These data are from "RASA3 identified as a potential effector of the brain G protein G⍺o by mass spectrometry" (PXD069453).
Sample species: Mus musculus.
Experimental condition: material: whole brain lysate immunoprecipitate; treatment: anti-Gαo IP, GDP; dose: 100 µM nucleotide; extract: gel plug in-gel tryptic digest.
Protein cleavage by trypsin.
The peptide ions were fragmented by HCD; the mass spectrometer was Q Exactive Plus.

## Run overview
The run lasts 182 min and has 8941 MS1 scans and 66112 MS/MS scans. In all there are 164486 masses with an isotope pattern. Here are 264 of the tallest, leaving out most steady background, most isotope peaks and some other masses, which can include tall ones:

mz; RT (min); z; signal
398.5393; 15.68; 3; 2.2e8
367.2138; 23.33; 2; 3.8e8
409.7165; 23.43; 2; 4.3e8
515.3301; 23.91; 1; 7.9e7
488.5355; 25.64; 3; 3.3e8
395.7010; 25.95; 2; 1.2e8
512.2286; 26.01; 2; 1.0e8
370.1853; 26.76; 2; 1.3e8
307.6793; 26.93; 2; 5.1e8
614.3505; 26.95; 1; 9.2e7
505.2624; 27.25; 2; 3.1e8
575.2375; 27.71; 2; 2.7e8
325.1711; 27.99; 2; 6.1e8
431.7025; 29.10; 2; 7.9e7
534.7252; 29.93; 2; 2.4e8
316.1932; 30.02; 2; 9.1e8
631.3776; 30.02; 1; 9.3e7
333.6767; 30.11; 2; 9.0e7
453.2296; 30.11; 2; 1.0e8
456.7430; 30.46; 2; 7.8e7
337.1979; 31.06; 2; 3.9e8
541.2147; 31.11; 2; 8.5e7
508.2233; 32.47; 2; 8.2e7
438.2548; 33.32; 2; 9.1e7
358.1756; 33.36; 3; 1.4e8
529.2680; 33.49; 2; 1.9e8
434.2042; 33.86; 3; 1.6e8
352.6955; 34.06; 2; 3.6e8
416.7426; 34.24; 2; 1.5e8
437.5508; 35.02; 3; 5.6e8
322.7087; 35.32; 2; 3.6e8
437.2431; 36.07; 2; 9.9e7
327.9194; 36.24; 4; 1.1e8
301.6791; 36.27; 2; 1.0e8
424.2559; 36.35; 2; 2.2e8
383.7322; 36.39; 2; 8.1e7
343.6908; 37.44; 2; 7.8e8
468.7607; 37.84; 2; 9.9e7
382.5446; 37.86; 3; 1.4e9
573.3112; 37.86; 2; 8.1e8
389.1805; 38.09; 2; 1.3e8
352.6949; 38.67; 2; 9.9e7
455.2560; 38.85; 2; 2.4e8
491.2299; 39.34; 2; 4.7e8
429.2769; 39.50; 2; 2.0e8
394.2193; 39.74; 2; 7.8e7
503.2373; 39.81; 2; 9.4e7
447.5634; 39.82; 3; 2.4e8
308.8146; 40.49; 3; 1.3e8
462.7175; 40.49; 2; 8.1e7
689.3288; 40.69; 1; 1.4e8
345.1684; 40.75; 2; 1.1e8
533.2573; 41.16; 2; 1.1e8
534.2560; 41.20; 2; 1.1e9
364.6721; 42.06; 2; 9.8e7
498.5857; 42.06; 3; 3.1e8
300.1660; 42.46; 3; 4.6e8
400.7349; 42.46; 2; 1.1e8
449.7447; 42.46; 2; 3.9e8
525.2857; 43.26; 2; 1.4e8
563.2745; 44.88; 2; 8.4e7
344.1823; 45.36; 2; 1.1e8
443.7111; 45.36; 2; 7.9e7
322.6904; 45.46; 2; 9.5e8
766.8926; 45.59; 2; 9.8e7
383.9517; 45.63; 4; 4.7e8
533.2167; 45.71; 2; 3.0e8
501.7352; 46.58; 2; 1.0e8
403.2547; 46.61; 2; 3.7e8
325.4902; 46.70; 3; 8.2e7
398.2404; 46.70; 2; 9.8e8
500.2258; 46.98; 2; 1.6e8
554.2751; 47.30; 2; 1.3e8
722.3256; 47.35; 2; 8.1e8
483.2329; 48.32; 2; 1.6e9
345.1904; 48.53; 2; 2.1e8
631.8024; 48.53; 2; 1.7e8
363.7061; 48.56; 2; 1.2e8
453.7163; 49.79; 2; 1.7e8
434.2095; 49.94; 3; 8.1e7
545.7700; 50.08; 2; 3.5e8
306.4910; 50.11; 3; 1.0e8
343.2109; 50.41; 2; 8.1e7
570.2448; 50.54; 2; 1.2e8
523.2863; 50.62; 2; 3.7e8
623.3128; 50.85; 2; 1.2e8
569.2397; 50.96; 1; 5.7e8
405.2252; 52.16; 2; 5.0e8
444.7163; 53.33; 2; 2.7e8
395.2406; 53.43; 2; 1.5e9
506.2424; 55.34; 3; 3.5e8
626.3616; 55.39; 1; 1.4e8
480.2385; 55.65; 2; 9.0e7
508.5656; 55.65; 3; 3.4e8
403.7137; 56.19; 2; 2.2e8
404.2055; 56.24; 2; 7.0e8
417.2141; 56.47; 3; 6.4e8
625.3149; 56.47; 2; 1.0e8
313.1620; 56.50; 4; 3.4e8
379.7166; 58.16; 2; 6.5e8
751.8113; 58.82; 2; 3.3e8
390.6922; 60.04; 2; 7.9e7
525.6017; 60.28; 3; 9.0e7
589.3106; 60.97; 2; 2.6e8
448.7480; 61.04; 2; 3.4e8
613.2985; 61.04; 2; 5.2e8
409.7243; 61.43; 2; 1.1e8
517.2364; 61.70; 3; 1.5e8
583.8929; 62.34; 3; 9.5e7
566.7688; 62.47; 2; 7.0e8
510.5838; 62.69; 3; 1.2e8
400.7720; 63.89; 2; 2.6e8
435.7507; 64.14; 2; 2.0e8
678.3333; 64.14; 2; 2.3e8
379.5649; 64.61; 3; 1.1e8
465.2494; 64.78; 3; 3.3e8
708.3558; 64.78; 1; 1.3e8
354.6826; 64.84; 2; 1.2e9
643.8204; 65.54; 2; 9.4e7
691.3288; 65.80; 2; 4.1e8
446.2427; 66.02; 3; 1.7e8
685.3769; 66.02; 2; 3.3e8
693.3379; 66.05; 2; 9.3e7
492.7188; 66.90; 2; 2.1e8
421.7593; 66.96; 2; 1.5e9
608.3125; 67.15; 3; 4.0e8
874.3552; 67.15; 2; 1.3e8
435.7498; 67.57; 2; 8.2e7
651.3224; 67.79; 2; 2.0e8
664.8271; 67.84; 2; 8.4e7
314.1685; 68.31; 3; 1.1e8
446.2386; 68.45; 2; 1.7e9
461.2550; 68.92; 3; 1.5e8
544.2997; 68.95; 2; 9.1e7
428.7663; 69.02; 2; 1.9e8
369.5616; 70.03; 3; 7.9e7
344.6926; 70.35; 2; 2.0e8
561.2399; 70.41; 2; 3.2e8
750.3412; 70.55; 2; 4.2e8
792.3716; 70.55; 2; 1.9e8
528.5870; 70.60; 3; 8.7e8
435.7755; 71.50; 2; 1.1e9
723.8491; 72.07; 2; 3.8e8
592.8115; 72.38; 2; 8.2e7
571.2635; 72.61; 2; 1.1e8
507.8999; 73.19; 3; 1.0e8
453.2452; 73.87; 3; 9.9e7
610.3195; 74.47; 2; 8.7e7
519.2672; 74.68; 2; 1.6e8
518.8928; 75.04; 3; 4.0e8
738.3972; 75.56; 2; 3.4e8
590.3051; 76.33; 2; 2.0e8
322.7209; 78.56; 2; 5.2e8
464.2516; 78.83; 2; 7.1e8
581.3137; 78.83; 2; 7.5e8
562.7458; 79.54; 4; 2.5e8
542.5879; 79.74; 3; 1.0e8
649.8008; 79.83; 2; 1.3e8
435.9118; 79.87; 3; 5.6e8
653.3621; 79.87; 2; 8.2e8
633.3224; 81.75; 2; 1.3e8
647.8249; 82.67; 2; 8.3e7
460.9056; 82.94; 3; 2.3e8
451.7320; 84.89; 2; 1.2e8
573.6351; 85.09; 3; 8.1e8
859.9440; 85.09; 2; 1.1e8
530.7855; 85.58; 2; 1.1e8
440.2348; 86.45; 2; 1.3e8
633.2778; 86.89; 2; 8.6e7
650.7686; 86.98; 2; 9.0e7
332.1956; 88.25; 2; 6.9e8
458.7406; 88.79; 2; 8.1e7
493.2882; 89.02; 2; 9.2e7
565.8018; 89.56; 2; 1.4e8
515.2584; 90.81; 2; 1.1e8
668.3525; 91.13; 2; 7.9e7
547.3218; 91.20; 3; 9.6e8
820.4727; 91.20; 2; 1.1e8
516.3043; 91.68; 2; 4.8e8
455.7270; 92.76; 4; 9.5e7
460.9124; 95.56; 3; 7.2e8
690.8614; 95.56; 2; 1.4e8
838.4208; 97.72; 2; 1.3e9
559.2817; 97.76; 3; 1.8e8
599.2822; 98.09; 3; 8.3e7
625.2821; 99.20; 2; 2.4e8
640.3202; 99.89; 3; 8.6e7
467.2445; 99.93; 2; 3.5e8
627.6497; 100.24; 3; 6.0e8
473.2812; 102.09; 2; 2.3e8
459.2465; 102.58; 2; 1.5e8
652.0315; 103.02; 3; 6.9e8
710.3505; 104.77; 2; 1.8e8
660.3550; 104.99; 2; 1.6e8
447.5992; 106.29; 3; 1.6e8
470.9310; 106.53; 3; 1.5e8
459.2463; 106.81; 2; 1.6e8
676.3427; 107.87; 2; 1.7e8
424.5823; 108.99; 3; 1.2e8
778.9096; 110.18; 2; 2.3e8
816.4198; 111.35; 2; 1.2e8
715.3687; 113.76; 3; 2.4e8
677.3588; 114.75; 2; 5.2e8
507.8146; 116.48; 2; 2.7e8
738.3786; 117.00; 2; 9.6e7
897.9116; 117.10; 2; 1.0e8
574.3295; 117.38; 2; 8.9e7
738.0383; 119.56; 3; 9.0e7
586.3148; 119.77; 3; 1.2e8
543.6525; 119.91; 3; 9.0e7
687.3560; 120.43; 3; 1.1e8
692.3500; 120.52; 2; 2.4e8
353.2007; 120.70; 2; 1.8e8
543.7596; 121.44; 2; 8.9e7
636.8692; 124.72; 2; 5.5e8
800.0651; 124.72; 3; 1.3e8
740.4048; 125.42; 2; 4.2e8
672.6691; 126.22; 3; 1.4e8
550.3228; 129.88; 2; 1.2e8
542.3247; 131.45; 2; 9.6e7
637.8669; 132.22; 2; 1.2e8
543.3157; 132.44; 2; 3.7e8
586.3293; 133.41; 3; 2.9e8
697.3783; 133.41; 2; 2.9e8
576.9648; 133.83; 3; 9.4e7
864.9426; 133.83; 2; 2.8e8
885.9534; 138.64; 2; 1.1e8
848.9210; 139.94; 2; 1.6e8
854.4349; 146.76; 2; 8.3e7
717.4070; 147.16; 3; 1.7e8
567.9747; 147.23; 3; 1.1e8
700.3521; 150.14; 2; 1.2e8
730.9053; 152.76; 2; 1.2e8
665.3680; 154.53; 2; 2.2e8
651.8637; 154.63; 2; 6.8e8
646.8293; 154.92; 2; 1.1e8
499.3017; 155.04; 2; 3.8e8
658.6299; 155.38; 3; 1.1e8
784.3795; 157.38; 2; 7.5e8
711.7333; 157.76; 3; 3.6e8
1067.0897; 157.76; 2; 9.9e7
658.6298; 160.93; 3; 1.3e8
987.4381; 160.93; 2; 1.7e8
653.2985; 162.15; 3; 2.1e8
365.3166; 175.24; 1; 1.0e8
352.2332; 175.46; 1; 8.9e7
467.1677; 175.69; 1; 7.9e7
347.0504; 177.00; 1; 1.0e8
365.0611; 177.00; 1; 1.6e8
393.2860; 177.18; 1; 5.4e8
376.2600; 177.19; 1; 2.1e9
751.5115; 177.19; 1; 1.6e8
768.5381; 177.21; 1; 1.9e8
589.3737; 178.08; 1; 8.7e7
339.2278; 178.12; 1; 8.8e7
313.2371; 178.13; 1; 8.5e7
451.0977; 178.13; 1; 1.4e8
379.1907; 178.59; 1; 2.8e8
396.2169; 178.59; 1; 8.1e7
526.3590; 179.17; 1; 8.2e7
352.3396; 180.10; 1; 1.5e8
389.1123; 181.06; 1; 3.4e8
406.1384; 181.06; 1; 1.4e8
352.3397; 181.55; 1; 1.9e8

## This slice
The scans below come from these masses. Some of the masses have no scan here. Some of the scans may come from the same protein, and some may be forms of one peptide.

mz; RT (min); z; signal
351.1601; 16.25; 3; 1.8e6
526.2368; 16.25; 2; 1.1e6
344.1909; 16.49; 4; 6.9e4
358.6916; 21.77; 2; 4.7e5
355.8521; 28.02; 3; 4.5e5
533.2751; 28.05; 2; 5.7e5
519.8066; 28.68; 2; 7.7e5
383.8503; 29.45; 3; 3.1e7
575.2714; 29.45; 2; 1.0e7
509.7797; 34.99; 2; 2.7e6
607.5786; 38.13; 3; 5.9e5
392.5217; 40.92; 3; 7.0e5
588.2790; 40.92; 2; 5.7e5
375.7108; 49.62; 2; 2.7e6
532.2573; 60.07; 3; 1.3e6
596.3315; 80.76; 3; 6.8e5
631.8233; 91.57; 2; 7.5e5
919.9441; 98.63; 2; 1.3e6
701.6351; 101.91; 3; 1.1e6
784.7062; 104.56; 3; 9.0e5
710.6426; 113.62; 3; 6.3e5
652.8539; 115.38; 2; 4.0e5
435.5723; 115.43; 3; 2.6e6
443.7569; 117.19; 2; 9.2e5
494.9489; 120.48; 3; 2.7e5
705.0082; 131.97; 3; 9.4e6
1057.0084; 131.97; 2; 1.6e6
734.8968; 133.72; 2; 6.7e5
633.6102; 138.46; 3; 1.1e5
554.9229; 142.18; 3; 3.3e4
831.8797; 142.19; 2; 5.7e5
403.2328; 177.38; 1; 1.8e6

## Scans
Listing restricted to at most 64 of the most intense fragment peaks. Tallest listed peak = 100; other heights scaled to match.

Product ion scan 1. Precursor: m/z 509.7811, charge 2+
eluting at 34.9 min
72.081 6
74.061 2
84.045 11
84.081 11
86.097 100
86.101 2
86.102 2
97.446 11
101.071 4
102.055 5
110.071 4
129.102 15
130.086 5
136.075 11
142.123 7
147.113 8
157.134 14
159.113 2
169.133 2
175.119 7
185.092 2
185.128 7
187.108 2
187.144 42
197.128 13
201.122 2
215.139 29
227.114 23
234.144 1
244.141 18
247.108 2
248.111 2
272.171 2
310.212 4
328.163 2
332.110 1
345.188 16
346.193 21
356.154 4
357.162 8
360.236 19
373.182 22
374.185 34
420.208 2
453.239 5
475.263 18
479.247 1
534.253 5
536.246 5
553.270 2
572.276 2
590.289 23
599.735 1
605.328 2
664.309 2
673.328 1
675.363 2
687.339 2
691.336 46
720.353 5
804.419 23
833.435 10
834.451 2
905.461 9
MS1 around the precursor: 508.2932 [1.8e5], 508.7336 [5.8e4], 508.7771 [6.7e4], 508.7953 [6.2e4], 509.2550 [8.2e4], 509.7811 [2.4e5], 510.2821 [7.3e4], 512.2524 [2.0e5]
Peak identities: no assignments
Matches: no peptide assigned

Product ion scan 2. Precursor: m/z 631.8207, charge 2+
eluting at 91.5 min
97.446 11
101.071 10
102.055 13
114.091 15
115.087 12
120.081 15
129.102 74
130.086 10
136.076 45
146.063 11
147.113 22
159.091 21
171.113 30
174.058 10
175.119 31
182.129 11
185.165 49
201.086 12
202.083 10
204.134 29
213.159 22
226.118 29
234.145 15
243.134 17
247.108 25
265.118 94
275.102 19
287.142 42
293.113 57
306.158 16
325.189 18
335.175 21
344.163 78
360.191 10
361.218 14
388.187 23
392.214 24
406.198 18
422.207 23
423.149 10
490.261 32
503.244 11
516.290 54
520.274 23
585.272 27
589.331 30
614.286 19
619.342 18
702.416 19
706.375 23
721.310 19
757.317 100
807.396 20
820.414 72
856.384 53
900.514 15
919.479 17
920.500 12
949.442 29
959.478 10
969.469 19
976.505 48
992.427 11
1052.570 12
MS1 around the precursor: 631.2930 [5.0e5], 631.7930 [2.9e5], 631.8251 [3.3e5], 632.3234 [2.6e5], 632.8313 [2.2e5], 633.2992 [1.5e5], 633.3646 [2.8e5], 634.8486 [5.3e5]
Peak identities:
147.113: y1
234.145: y2
392.214: y4
520.274: y5
619.342: y6
706.375: y7
820.414: y8
919.479: y9
976.505: y10
174.058: b1
287.142: b2
344.163: b3
129.102: y1-H2O
130.086: y1-NH3
503.244: y5-NH3
959.478: y10-NH3
146.063: a1
101.071: immonium Q
Matches:
1) [Acetyl]-MIGVNSVQSASK (confidence 0.90)
Protein: Pleckstrin and Sec7 domain containing 3 (Psd3, Q8C0E9)

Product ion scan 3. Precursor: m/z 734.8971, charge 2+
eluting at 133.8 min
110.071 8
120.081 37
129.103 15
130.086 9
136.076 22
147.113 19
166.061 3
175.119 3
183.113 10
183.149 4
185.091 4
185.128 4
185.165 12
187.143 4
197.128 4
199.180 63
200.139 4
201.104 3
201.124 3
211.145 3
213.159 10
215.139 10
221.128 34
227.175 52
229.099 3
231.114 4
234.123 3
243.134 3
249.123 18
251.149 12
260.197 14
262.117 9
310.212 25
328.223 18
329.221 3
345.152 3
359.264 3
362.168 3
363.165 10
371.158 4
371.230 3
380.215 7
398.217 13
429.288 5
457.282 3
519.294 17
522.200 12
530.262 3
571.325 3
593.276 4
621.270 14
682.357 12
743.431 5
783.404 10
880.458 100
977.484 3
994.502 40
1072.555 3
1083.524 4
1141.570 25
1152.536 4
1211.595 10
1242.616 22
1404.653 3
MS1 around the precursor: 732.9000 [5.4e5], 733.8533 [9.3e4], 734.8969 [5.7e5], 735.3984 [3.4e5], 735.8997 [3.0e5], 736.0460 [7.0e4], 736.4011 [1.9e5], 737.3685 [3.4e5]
Peak identities:
147.113: y1
260.197: y2
359.264: y3
519.294: y4
682.357: y5
783.404: y6
880.458: y7
994.502: y8
1141.570: y9
1242.616: y10
227.175: b2
328.223: b3
129.103: y1-H2O
130.086: y1-NH3
310.212: b3-H2O
457.282: b4-H2O
571.325: b5-H2O
199.180: a2
185.165: int. VL-CO
187.143: int. LT-CO
197.128: int. LT-H2O
213.159: int. VL
215.139: int. LT
221.128: int. TF-CO
231.114: int. TF-H2O
234.123: int. FN-CO
249.123: int. TF
262.117: int. FN
362.168: int. PTY
363.165: int. TFN
522.200: int. PTYC[Carbamidomethyl]
621.270: int. PTYC[Carbamidomethyl]V
120.081: immonium F
136.076: immonium Y
Matches:
1) LLTFNPTYC[Carbamidomethyl]VLK (confidence 0.99)
Protein: Ubiquitin conjugation factor E4 A (Ube4a, E9Q735)

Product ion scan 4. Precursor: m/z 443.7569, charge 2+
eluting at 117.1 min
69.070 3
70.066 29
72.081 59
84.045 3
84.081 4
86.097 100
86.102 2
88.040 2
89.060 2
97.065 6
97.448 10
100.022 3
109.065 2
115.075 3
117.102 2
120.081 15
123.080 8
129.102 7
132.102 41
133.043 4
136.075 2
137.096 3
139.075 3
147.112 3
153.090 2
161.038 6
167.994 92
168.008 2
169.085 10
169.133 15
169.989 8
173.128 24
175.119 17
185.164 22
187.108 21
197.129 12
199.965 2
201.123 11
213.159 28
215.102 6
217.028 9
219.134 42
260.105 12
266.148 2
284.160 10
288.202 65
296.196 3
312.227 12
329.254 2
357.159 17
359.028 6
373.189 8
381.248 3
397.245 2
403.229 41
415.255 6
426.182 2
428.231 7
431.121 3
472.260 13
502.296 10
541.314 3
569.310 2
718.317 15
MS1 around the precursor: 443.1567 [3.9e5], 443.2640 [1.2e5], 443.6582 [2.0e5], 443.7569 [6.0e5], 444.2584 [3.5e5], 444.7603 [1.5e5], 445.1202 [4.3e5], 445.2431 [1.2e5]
Peak identities:
132.102: y1
219.134: y2
415.255: y4
213.159: b2
312.227: b3
472.260: b4
569.310: b5
201.123: y2-H2O
397.245: y4-H2O
185.164: a2
541.314: a5
169.133: int. PV-CO
187.108: int. VS
197.129: int. PV
260.105: int. VC[Carbamidomethyl]
266.148: int. PVS-H2O
284.160: int. PVS
357.159: int. VC[Carbamidomethyl]P
373.189: int. LVC[Carbamidomethyl]
70.066: immonium P
72.081: immonium V
86.097: immonium L/I
133.043: immonium C(cam)
Matches:
1) VLVC[Carbamidomethyl]PVSI (confidence 0.99)
Protein: Sodium/potassium/calcium exchanger 2 (Slc24a2, Q8BUN9)

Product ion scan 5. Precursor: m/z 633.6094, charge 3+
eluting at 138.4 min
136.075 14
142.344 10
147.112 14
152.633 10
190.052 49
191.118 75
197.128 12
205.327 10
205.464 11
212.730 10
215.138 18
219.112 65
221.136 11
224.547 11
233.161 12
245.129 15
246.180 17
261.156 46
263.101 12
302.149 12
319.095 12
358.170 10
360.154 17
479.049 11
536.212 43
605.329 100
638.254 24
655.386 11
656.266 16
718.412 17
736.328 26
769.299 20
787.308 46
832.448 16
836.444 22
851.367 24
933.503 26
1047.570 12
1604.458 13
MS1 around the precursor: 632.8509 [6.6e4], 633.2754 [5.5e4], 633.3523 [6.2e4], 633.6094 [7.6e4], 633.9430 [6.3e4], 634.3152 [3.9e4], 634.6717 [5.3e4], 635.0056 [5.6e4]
Peak identities: no assignments
Matches: no confident match

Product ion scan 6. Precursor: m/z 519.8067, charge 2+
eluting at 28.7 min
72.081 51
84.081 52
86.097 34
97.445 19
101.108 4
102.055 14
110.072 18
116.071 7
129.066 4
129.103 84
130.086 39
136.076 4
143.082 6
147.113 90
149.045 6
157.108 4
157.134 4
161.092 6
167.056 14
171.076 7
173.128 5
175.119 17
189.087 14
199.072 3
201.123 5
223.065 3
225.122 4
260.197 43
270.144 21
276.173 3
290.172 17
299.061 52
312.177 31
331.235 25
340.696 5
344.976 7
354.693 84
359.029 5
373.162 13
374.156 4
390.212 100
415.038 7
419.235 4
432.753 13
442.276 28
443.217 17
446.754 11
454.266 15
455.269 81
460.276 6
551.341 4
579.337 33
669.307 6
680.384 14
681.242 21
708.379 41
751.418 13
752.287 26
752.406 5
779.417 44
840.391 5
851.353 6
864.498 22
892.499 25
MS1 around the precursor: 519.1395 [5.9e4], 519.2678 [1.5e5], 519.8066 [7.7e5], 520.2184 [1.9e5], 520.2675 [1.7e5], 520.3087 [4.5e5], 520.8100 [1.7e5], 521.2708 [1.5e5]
Peak identities:
147.113: y1
260.197: y2
331.235: y3
460.276: y4
442.276: b4
579.337: b5
290.172: b5++
708.379: b6
354.693: b6++
779.417: b7
390.212: b7++
892.499: b8
446.754: b8++
129.103: y1-H2O
130.086: y1-NH3
864.498: y8-H2O
432.753: y8-H2O++
551.341: a5
680.384: a6
751.418: a7
84.081: immonium K-NH3
86.097: immonium L/I
101.108: immonium K
102.055: immonium E
110.072: immonium H
Matches:
1) RITAHEALK (confidence 0.99)
Protein: Calcium/calmodulin-dependent protein kinase type II subunit beta (Camk2b, P28652)

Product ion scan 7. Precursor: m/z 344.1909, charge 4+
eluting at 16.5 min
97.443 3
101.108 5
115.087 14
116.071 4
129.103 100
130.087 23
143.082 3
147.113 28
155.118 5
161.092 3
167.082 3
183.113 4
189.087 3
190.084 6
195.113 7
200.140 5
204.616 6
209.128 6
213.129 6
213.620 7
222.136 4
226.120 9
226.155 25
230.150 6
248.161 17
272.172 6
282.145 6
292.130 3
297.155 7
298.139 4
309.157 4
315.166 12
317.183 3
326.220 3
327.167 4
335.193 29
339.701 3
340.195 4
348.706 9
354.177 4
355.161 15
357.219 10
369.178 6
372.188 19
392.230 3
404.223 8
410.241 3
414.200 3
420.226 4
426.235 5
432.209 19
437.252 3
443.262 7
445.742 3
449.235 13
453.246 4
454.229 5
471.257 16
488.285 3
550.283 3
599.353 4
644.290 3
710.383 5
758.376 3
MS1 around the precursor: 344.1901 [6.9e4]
Peak identities:
147.113: y1
248.161: y2
335.193: y3
449.235: y4
550.283: y5
200.140: b2
315.166: b3
372.188: b4
471.257: b5
599.353: b6
348.706: b7++
129.103: y1-H2O
130.087: y1-NH3
230.150: y2-H2O
116.071: y2-NH3++
317.183: y3-H2O
432.209: y4-NH3
758.376: y7-NH3
183.113: b2-NH3
297.155: b3-H2O
298.139: b3-NH3
354.177: b4-H2O
355.161: b4-NH3
453.246: b5-H2O
454.229: b5-NH3
339.701: b7-H2O++
340.195: b7-NH3++
404.223: b8-NH3++
101.108: a1
443.262: a5
161.092: int. ST-CO
189.087: int. ST
226.120: int. PQ
226.155: int. KP
309.157: int. PQT-H2O
327.167: int. PQT
Matches:
1) KADGVKPQTNSTK (confidence 0.99)
Protein: Calcium/calmodulin-dependent protein kinase type II subunit beta (Camk2b, P28652)

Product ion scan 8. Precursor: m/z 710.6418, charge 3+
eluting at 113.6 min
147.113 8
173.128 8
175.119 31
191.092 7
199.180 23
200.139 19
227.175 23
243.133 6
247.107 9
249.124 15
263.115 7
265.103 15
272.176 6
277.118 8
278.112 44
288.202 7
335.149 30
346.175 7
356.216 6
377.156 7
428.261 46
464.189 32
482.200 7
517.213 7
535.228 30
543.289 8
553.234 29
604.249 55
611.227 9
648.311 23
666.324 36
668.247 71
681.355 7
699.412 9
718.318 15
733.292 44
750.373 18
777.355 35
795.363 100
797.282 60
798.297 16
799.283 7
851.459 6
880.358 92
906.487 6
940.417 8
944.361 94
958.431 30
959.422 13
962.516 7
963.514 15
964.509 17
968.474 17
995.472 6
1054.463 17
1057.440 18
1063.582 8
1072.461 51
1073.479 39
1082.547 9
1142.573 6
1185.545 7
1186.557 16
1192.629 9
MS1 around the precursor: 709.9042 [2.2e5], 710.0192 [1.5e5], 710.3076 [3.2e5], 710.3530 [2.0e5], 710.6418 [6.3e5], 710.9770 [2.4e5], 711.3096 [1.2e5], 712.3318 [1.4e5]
Peak identities:
175.119: y1
335.149: y2
464.189: y3
611.227: y4
668.247: y5
797.282: y6
944.361: y7
1057.440: y8
959.422: b8
1186.557: b10
604.249: y5-CH4SO
733.292: y6-CH4SO
880.358: y7-CH4SO
Matches:
1) [Carbamyl]-THNSALEYNIFEGM[Oxidation]EC[Carbamidomethyl]R (confidence 0.50)
2) anything else (confidence 0.50)
Protein: Dihydropyrimidinase-related protein 2 (Dpysl2, O08553), if the peptide is right

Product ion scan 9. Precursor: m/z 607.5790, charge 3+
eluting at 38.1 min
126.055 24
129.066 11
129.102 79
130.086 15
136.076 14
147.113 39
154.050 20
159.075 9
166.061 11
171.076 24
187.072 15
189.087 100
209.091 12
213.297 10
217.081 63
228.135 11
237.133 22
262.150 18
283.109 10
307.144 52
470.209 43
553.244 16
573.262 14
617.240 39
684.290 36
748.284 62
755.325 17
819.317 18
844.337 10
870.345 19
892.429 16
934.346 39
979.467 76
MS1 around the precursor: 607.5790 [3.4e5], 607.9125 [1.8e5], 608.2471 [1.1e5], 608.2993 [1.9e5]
Peak identities:
147.113: y1
307.144: y2
470.209: y3
617.240: y4
748.284: y5
819.317: y6
934.346: y7
217.081: b2
573.262: b5
129.102: y1-H2O
130.086: y1-NH3
553.244: y4-CH4SO
755.325: y6-CH4SO
870.345: y7-CH4SO
684.290: b6-H2O
189.087: a2
159.075: int. EG-CO
187.072: int. EG
136.076: immonium Y
Matches:
1) SENKNEGQDAMM[Oxidation]YC[Carbamidomethyl]K (confidence 0.95)
Protein: Neuroplastin (Nptn, P97300)

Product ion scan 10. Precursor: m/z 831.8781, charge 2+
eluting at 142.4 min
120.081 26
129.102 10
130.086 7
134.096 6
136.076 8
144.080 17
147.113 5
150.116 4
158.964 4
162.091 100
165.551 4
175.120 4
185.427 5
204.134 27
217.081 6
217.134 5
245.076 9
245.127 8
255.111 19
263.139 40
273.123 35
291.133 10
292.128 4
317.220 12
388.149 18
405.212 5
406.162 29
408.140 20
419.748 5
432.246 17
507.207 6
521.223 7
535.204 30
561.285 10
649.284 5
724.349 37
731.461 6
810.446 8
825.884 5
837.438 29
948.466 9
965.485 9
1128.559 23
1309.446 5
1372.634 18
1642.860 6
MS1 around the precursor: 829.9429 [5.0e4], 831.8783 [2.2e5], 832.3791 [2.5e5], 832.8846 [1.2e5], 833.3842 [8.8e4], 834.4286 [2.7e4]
Peak identities:
147.113: y1
204.134: y2
317.220: y3
432.246: y4
561.285: y5
724.349: y6
837.438: y7
965.485: y8
1128.559: y9
1372.634: y11
291.133: b2
406.162: b3
535.204: b4
129.102: y1-H2O
130.086: y1-NH3
948.466: y8-NH3
273.123: b2-H2O
388.149: b3-H2O
162.091: a1
263.139: a2
507.207: a4
217.081: int. TD
245.076: int. DE
292.128: int. YQ
405.212: int. YQL
408.140: int. DEY
521.223: int. LYED
120.081: immonium F
136.076: immonium Y
Matches:
1) [Acetyl]-FTDEYQLYEDIGK (confidence 0.85)
2) anything else (confidence 0.15)
Protein: Calcium/calmodulin-dependent protein kinase type II subunit beta (Camk2b, P28652)

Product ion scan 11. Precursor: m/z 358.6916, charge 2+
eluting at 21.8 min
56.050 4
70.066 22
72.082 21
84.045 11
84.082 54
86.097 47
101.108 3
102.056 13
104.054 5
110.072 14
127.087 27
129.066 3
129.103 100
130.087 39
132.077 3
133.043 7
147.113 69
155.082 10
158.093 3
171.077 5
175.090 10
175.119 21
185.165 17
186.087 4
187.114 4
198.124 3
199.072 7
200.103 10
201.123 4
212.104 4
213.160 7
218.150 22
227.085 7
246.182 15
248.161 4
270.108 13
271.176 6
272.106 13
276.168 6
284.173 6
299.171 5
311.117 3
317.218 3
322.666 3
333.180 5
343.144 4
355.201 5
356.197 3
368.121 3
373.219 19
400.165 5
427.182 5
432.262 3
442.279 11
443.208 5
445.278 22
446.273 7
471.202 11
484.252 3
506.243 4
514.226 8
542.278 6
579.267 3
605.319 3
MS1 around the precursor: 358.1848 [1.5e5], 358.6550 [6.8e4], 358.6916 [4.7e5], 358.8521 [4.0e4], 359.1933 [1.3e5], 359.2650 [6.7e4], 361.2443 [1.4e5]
Peak identities:
147.113: y1
246.182: y2
317.218: y3
445.278: y5
272.106: b2
400.165: b4
471.202: b5
129.103: y1-H2O
130.087: y1-NH3
311.117: b3-H2O
443.208: a5
200.103: int. GAA
299.171: int. GAAV
72.082: immonium V
84.082: immonium K-NH3
101.108: immonium K
Matches:
1) C[Pyro-carbamidomethyl]KGAAVK (confidence 0.40)
2) anything else (confidence 0.60)
Protein: Calcium/calmodulin-dependent protein kinase type II subunit beta (Camk2b, P28652) (or a close relative), if the peptide is right

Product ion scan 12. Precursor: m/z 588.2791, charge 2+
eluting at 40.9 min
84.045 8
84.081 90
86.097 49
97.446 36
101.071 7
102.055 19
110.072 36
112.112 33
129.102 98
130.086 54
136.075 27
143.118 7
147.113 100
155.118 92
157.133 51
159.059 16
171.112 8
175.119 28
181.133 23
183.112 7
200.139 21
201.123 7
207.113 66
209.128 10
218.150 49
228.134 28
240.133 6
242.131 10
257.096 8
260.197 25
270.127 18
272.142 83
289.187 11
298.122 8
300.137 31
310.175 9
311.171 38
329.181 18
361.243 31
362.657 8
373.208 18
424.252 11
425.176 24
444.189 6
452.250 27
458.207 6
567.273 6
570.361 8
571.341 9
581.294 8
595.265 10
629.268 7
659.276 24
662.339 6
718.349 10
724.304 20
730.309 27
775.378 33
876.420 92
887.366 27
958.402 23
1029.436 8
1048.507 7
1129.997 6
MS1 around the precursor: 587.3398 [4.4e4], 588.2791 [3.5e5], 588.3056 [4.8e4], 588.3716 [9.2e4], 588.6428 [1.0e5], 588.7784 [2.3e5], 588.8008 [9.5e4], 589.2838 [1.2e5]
Peak identities:
147.113: y1
218.150: y2
289.187: y3
452.250: y4
581.294: y5
718.349: y6
775.378: y7
876.420: y8
300.137: b2
458.207: b4
595.265: b5
724.304: b6
362.657: b6++
887.366: b7
444.189: b7++
958.402: b8
1029.436: b9
129.102: y1-H2O
130.086: y1-NH3
200.139: y2-H2O
201.123: y2-NH3
112.112: a1
272.142: a2
567.273: a5
425.176: int. TGHE
84.045: immonium E-H2O
84.081: immonium K-NH3
86.097: immonium L/I
102.055: immonium E
110.072: immonium H
136.075: immonium Y
Matches:
1) [Delta:H(2)C(2)]-LC[Carbamidomethyl]TGHEYAAK (confidence 0.85)
2) anything else (confidence 0.15)
Protein: Calcium/calmodulin-dependent protein kinase type II subunit beta (Camk2b, P28652)

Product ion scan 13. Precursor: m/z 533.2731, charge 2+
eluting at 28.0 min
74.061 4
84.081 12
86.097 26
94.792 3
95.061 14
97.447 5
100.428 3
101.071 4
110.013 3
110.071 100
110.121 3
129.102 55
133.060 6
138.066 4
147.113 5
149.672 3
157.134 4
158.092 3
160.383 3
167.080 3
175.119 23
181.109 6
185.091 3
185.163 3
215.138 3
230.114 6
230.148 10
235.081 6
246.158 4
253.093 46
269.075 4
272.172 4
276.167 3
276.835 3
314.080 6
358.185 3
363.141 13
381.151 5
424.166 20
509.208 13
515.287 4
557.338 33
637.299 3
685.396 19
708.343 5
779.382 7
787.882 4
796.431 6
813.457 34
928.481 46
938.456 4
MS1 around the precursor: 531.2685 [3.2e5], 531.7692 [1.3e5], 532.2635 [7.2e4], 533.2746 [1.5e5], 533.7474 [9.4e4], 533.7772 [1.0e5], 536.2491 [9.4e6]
Peak identities:
175.119: y1
276.167: y2
557.338: y5
685.396: y6
813.457: y7
928.481: y8
253.093: b2
381.151: b3
509.208: b4
158.092: y1-NH3
796.431: y7-NH3
235.081: b2-H2O
363.141: b3-H2O
215.138: int. IT
74.061: immonium T
86.097: immonium L/I
101.071: immonium Q
110.071: immonium H
Matches:
1) HDQQPAITR (confidence 0.99)
Protein: Tyrosine-protein phosphatase non-receptor type substrate 1 (Sirpa, P97797)

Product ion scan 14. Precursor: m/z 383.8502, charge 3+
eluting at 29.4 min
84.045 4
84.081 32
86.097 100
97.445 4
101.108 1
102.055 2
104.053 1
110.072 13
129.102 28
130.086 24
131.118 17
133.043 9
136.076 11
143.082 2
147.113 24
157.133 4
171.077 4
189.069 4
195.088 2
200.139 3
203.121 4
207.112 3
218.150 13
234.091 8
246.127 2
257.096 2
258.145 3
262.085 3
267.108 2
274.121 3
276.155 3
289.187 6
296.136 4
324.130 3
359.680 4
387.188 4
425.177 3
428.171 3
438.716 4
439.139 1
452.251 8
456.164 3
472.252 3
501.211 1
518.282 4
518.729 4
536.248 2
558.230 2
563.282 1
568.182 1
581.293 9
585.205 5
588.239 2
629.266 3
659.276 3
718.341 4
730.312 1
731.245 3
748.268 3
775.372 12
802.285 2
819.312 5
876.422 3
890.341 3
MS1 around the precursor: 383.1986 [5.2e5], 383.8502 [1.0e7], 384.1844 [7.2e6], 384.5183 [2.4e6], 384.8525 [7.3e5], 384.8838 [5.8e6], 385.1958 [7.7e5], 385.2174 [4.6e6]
Relative to scan 12, the neutral mass is about 26.01 Da lighter. The peaks in common include that scan's y1, y2, y3, y4, y5, y7 and y8. Shifted by that mass: that scan's b2 to 274.121.
Peak identities:
147.113: y1
218.150: y2
289.187: y3
452.251: y4
581.293: y5
359.680: y6++
775.372: y7
876.422: y8
438.716: y8++
518.729: y9++
274.121: b2
129.102: y1-H2O
130.086: y1-NH3
200.139: y2-H2O
563.282: y5-H2O
246.127: a2
143.082: int. AA
195.088: int. GH
234.091: int. C[Carbamidomethyl]T-CO
262.085: int. C[Carbamidomethyl]T
267.108: int. HE
296.136: int. TGH
324.130: int. GHE
425.177: int. TGHE
456.164: int. C[Carbamidomethyl]TGH
501.211: int. HEYA
84.045: immonium E-H2O
84.081: immonium K-NH3
86.097: immonium L/I
101.108: immonium K
102.055: immonium E
110.072: immonium H
133.043: immonium C(cam)
136.076: immonium Y
Matches:
1) LC[Carbamidomethyl]TGHEYAAK (confidence 0.99)
Protein: Calcium/calmodulin-dependent protein kinase type II subunit beta (Camk2b, P28652)

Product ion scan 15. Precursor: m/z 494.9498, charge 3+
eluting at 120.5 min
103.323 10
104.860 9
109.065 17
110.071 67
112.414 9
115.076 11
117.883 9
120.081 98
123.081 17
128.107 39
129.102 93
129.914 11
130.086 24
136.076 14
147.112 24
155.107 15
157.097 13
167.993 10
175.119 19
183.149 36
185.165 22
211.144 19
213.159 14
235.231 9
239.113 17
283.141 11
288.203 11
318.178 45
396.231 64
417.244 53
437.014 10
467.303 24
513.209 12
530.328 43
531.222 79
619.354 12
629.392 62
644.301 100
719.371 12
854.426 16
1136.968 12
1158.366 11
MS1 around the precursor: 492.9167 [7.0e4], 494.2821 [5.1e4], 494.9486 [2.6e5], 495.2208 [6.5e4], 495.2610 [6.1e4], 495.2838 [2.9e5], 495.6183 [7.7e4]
Peak identities:
147.112: y1
318.178: y3
417.244: y4
530.328: y5
629.392: y6
239.113: b2
531.222: b4
644.301: b5
129.102: y1-H2O
130.086: y1-NH3
513.209: b4-H2O
157.097: int. VG
183.149: int. IP-CO
185.165: int. LV-CO
211.144: int. IP
213.159: int. LV
110.071: immonium H
136.076: immonium Y
Matches:
1) HTYEIPLVLVGNK (confidence 0.99)
Protein: GTP-binding protein Rit2 (Rit2, P70425)

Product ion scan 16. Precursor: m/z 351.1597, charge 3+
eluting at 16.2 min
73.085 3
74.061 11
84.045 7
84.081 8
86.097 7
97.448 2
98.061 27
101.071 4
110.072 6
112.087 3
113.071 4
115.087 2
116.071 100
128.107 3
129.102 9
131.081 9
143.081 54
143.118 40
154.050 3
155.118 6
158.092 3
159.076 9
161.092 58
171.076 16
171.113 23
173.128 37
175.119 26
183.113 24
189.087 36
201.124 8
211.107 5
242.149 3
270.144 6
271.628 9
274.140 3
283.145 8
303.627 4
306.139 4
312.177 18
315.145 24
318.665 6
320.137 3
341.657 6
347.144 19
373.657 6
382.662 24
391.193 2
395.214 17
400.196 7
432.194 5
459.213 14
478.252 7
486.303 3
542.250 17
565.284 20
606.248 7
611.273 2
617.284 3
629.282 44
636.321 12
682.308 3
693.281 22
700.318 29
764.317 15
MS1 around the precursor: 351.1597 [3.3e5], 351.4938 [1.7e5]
Peak identities:
175.119: y1
312.177: y2
459.213: y3
606.248: y4
303.627: y4++
693.281: y5
347.144: y5++
764.317: y6
382.662: y6++
432.194: y7++
189.087: b2
158.092: y1-NH3
395.214: y3-CH4SO
542.250: y4-CH4SO
271.628: y4-CH4SO++
629.282: y5-CH4SO
315.145: y5-CH4SO++
700.318: y6-CH4SO
373.657: y6-H2O++
400.196: y7-CH4SO++
171.076: b2-H2O
270.144: b3-H2O
161.092: a2
74.061: immonium T
110.072: immonium H
112.087: immonium R-NH3
Matches:
1) STVASM[Oxidation]M[Oxidation]HR (confidence 0.99)
Protein: Calcium/calmodulin-dependent protein kinase type II subunit beta (Camk2b, P28652) (or a close relative)

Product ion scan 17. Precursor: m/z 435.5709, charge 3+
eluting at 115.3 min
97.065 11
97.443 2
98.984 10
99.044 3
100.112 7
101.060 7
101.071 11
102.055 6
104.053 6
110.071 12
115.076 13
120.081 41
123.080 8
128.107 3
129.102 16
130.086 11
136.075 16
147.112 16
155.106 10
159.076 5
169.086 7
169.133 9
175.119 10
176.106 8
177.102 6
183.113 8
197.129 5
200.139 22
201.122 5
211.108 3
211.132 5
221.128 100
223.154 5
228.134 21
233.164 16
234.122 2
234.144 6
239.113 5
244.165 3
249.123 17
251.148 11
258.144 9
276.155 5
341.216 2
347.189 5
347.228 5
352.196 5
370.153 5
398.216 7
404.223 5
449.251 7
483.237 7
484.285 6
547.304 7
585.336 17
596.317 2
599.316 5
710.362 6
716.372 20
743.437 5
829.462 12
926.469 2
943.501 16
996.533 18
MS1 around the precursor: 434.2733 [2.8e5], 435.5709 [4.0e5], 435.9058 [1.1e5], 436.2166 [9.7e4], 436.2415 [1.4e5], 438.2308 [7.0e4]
Peak identities:
147.112: y1
234.144: y2
347.228: y3
484.285: y4
585.336: y5
716.372: y6
829.462: y7
943.501: y8
249.123: b2
129.102: y1-H2O
130.086: y1-NH3
926.469: y8-NH3
221.128: a2
183.113: int. IS-H2O
200.139: int. IN-CO
201.122: int. IS
223.154: int. HI-CO
228.134: int. IN
239.113: int. TH
251.148: int. HI
341.216: int. INL
352.196: int. THI
370.153: int. MTH
483.237: int. LMTH
104.053: immonium M
110.071: immonium H
120.081: immonium F
Matches:
1) TFINLMTHISK (confidence 0.99)
Protein: V-type proton ATPase subunit H (Atp6v1h, Q8BVE3)

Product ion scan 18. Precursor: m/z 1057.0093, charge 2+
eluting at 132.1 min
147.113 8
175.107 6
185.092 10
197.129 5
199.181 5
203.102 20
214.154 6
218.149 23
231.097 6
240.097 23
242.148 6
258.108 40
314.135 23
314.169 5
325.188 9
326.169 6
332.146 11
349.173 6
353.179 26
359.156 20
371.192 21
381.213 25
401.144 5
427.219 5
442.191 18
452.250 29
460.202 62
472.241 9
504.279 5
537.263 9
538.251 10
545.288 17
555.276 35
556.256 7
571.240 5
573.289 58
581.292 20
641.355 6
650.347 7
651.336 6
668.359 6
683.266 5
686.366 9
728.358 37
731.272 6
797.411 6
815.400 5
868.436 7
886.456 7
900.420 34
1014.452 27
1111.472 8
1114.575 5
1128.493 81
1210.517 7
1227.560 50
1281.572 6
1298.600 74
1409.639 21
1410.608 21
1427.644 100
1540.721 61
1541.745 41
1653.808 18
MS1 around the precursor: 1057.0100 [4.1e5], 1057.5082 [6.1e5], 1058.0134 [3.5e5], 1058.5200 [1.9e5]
Peak identities:
147.113: y1
218.149: y2
381.213: y3
452.250: y4
581.292: y5
728.358: y6
1014.452: y9
1128.493: y10
1227.560: y11
1298.600: y12
1427.644: y13
1540.721: y14
1653.808: y15
203.102: b2
332.146: b3
460.202: b4
573.289: b5
686.366: b6
886.456: b8
1111.472: y10-NH3
1281.572: y12-NH3
1409.639: y13-H2O
1410.608: y13-NH3
185.092: b2-H2O
314.135: b3-H2O
442.191: b4-H2O
555.276: b5-H2O
556.256: b5-NH3
668.359: b6-H2O
868.436: b8-H2O
175.107: a2
545.288: a5
214.154: int. QL-CO
231.097: int. TE
240.097: int. EQ-H2O
242.148: int. QL
258.108: int. EQ
314.169: int. IEA
353.179: int. EQL-H2O
359.156: int. TEQ
371.192: int. EQL
401.144: int. NNGD
472.241: int. TEQL
Matches:
1) TTEQLIEAVNNGDFEAYAK (confidence 0.99)
Protein: Calcium/calmodulin-dependent protein kinase type II subunit beta (Camk2b, P28652)

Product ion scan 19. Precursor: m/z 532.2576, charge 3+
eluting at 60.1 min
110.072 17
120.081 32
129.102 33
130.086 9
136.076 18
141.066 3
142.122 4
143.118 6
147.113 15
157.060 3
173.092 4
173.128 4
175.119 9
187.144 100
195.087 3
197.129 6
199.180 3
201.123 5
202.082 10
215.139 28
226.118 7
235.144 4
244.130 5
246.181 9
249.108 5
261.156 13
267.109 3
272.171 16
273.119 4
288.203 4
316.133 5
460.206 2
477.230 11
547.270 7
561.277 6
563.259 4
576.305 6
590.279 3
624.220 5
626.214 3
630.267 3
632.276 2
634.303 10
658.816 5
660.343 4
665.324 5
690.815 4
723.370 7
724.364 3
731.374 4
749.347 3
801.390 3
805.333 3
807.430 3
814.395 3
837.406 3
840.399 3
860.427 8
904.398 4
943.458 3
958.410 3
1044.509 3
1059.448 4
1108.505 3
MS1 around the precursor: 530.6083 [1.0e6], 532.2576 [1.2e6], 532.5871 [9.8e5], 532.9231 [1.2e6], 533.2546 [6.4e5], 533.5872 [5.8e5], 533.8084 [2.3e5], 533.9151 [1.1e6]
Peak identities:
147.113: y1
261.156: y2
477.230: y4
576.305: y5
723.370: y6
860.427: y7
1108.505: y9
590.279: y10++
690.815: y12++
215.139: b2
129.102: y1-H2O
130.086: y1-NH3
244.130: y2-NH3
460.206: y4-NH3
943.458: y8-CH4SO
1044.509: y9-CH4SO
658.816: y12-CH4SO++
197.129: b2-H2O
187.144: a2
173.092: int. AT
173.128: int. LS-CO
201.123: int. LS
202.082: int. SN
273.119: int. SNA
110.072: immonium H
120.081: immonium F
Matches:
1) TLSNATM[Oxidation]HFVSENK (confidence 0.99)
Protein: CYFIP-related Rac1 interactor A (Cyria, Q8BHZ0)

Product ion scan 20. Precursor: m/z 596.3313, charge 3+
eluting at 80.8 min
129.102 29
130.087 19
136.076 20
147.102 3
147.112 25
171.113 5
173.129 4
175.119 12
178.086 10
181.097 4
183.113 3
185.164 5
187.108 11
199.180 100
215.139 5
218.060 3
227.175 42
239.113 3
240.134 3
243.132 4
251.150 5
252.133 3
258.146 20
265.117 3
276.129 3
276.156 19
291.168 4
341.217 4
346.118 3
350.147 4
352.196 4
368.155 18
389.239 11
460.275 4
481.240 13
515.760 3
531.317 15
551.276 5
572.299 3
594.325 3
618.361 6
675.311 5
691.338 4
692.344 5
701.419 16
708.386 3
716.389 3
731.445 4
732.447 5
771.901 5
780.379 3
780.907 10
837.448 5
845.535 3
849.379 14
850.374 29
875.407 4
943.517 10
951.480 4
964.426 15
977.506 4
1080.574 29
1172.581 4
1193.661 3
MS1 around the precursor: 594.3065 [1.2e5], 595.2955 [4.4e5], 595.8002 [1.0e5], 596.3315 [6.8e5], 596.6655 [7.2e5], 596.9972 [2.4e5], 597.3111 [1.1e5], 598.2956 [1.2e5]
Peak identities:
147.112: y1
276.156: y2
389.239: y3
460.275: y4
531.317: y5
701.419: y7
943.517: y9
1080.574: y10
1193.661: y11
716.389: y13++
780.907: y14++
837.448: y15++
227.175: b2
594.325: b5
572.299: b10++
129.102: y1-H2O
130.087: y1-NH3
258.146: y2-H2O
771.901: y14-H2O++
199.180: a2
171.113: int. GL
215.139: int. LE-CO
239.113: int. TH
243.132: int. LE
251.150: int. HI
350.147: int. ETH-H2O
352.196: int. THI
368.155: int. ETH
481.240: int. LETH
Matches:
1) LLETHIHNQGLAAIEK (confidence 0.99)
Protein: Cullin-1 (Cul1, Q9WTX6)

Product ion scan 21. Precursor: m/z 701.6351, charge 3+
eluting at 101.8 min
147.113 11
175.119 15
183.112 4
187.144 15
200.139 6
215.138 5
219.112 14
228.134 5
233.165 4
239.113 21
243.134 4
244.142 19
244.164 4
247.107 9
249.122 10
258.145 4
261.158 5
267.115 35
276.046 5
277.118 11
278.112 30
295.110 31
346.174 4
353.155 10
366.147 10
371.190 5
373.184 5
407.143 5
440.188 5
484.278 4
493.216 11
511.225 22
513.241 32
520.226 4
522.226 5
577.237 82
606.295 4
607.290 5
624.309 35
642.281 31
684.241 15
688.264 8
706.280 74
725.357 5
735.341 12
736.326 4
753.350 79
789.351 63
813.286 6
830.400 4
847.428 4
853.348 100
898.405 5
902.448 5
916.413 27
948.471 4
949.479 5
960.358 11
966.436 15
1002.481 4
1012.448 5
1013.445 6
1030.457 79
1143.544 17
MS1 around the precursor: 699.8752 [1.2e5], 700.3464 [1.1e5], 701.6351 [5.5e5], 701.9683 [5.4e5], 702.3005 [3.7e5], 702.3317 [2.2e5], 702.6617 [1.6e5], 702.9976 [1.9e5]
Peak identities:
175.119: y1
684.241: y5
813.286: y6
407.143: y6++
960.358: y7
239.113: b2
353.155: b3
440.188: b4
511.225: b5
624.309: b6
753.350: b7
916.413: b8
1030.457: b9
1143.544: b10
493.216: b5-H2O
247.107: b5-H2O++
606.295: b6-H2O
607.290: b6-NH3
735.341: b7-H2O
736.326: b7-NH3
898.405: b8-H2O
1012.448: b9-H2O
725.357: a7
1013.445: b9-H2O isotope
Matches:
1) THNSALEYNIFEGM[Dioxidation]EC[Carbamidomethyl]R (confidence 0.90)
Protein: Dihydropyrimidinase-related protein 2 (Dpysl2, O08553)

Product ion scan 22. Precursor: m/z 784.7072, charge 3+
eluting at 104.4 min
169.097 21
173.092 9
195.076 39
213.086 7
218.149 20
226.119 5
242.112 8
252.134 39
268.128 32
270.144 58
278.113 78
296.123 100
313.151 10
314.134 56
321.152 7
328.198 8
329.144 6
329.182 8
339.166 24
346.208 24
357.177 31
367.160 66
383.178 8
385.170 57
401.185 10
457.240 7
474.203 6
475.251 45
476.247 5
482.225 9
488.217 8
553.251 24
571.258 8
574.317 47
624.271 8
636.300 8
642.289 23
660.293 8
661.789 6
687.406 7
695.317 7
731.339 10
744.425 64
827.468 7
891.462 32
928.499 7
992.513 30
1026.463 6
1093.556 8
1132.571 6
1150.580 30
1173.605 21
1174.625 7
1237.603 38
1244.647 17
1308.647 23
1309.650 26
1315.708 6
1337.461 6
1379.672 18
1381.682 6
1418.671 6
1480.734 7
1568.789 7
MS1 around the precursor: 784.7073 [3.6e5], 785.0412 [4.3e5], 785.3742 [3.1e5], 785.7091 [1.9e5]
Peak identities:
218.149: y2
346.208: y3
475.251: y4
574.317: y5
687.406: y6
744.425: y7
891.462: y8
992.513: y9
1093.556: y10
1150.580: y11
1237.603: y12
1308.647: y13
1379.672: y14
1480.734: y15
213.086: b2
314.134: b3
385.170: b4
482.225: b5
328.198: y3-H2O
329.182: y3-NH3
457.240: y4-H2O
1132.571: y11-H2O
1173.605: y12-CH4SO
1244.647: y13-CH4SO
195.076: b2-H2O
296.123: b3-H2O
367.160: b4-H2O
636.300: b7-H2O
1026.463: b11-H2O
357.177: a4
169.097: int. AP
173.092: int. TA
252.134: int. TAP-H2O
270.144: int. TAP
329.144: int. EQA
401.185: int. PATM
488.217: int. PATMS
1309.650: y13 isotope
Matches:
1) [Gln->pyro-Glu]-QTTAPATMSTAASGTTM[Oxidation]GLVEQAK (confidence 0.99)
Protein: Calcium/calmodulin-dependent protein kinase type II subunit beta (Camk2b, P28652)

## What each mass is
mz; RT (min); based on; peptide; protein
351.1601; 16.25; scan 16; STVASM[Oxidation]M[Oxidation]HR; Camk2b (or a close relative)
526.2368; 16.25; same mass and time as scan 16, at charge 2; STVASM[Oxidation]M[Oxidation]HR; Camk2b (or a close relative)
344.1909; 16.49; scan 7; KADGVKPQTNSTK; Camk2b
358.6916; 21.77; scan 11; C[Pyro-carbamidomethyl]KGAAVK (only a guess); Camk2b (or a close relative), if the peptide is right
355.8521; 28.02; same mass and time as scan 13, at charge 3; HDQQPAITR; Sirpa
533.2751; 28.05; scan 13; HDQQPAITR; Sirpa
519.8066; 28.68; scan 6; RITAHEALK; Camk2b
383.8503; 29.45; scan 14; LC[Carbamidomethyl]TGHEYAAK; Camk2b
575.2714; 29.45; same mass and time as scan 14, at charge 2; LC[Carbamidomethyl]TGHEYAAK; Camk2b
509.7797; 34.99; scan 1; no label; -
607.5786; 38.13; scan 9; SENKNEGQDAMM[Oxidation]YC[Carbamidomethyl]K; Nptn
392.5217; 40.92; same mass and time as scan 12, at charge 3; [Delta:H(2)C(2)]-LC[Carbamidomethyl]TGHEYAAK; Camk2b
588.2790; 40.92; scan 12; [Delta:H(2)C(2)]-LC[Carbamidomethyl]TGHEYAAK; Camk2b
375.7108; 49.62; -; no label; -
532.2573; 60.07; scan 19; TLSNATM[Oxidation]HFVSENK; Cyria
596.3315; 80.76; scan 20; LLETHIHNQGLAAIEK; Cul1
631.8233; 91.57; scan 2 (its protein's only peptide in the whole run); [Acetyl]-MIGVNSVQSASK; Psd3 (rests on one peptide)
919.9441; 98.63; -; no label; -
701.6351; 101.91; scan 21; THNSALEYNIFEGM[Dioxidation]EC[Carbamidomethyl]R; Dpysl2
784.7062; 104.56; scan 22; [Gln->pyro-Glu]-QTTAPATMSTAASGTTM[Oxidation]GLVEQAK; Camk2b
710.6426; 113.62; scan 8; [Carbamyl]-THNSALEYNIFEGM[Oxidation]EC[Carbamidomethyl]R (only a guess); Dpysl2, if the peptide is right
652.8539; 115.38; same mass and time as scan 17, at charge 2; TFINLMTHISK; Atp6v1h
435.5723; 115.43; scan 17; TFINLMTHISK; Atp6v1h
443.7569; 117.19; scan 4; VLVC[Carbamidomethyl]PVSI; Slc24a2
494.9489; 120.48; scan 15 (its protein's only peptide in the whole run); HTYEIPLVLVGNK; Rit2 (rests on one peptide)
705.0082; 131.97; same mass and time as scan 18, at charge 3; TTEQLIEAVNNGDFEAYAK; Camk2b
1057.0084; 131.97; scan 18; TTEQLIEAVNNGDFEAYAK; Camk2b
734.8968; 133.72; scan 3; LLTFNPTYC[Carbamidomethyl]VLK; Ube4a
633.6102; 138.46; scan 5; no label; -
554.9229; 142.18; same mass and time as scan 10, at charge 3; [Acetyl]-FTDEYQLYEDIGK; Camk2b
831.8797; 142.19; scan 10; [Acetyl]-FTDEYQLYEDIGK; Camk2b
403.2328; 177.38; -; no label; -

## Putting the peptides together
- Scans 6, 7, 10, 12, 14, 16, 18 and 22: 7 peptides of Calcium/calmodulin-dependent protein kinase type II subunit beta (Camk2b, P28652). These scans cover residues 10-22, 34-43, 260-268, 276-284, 319-342, 348-360 and 417-435 of its 542 residues. 1 of the peptides could also come from a close relative. Scan 11 may belong here too.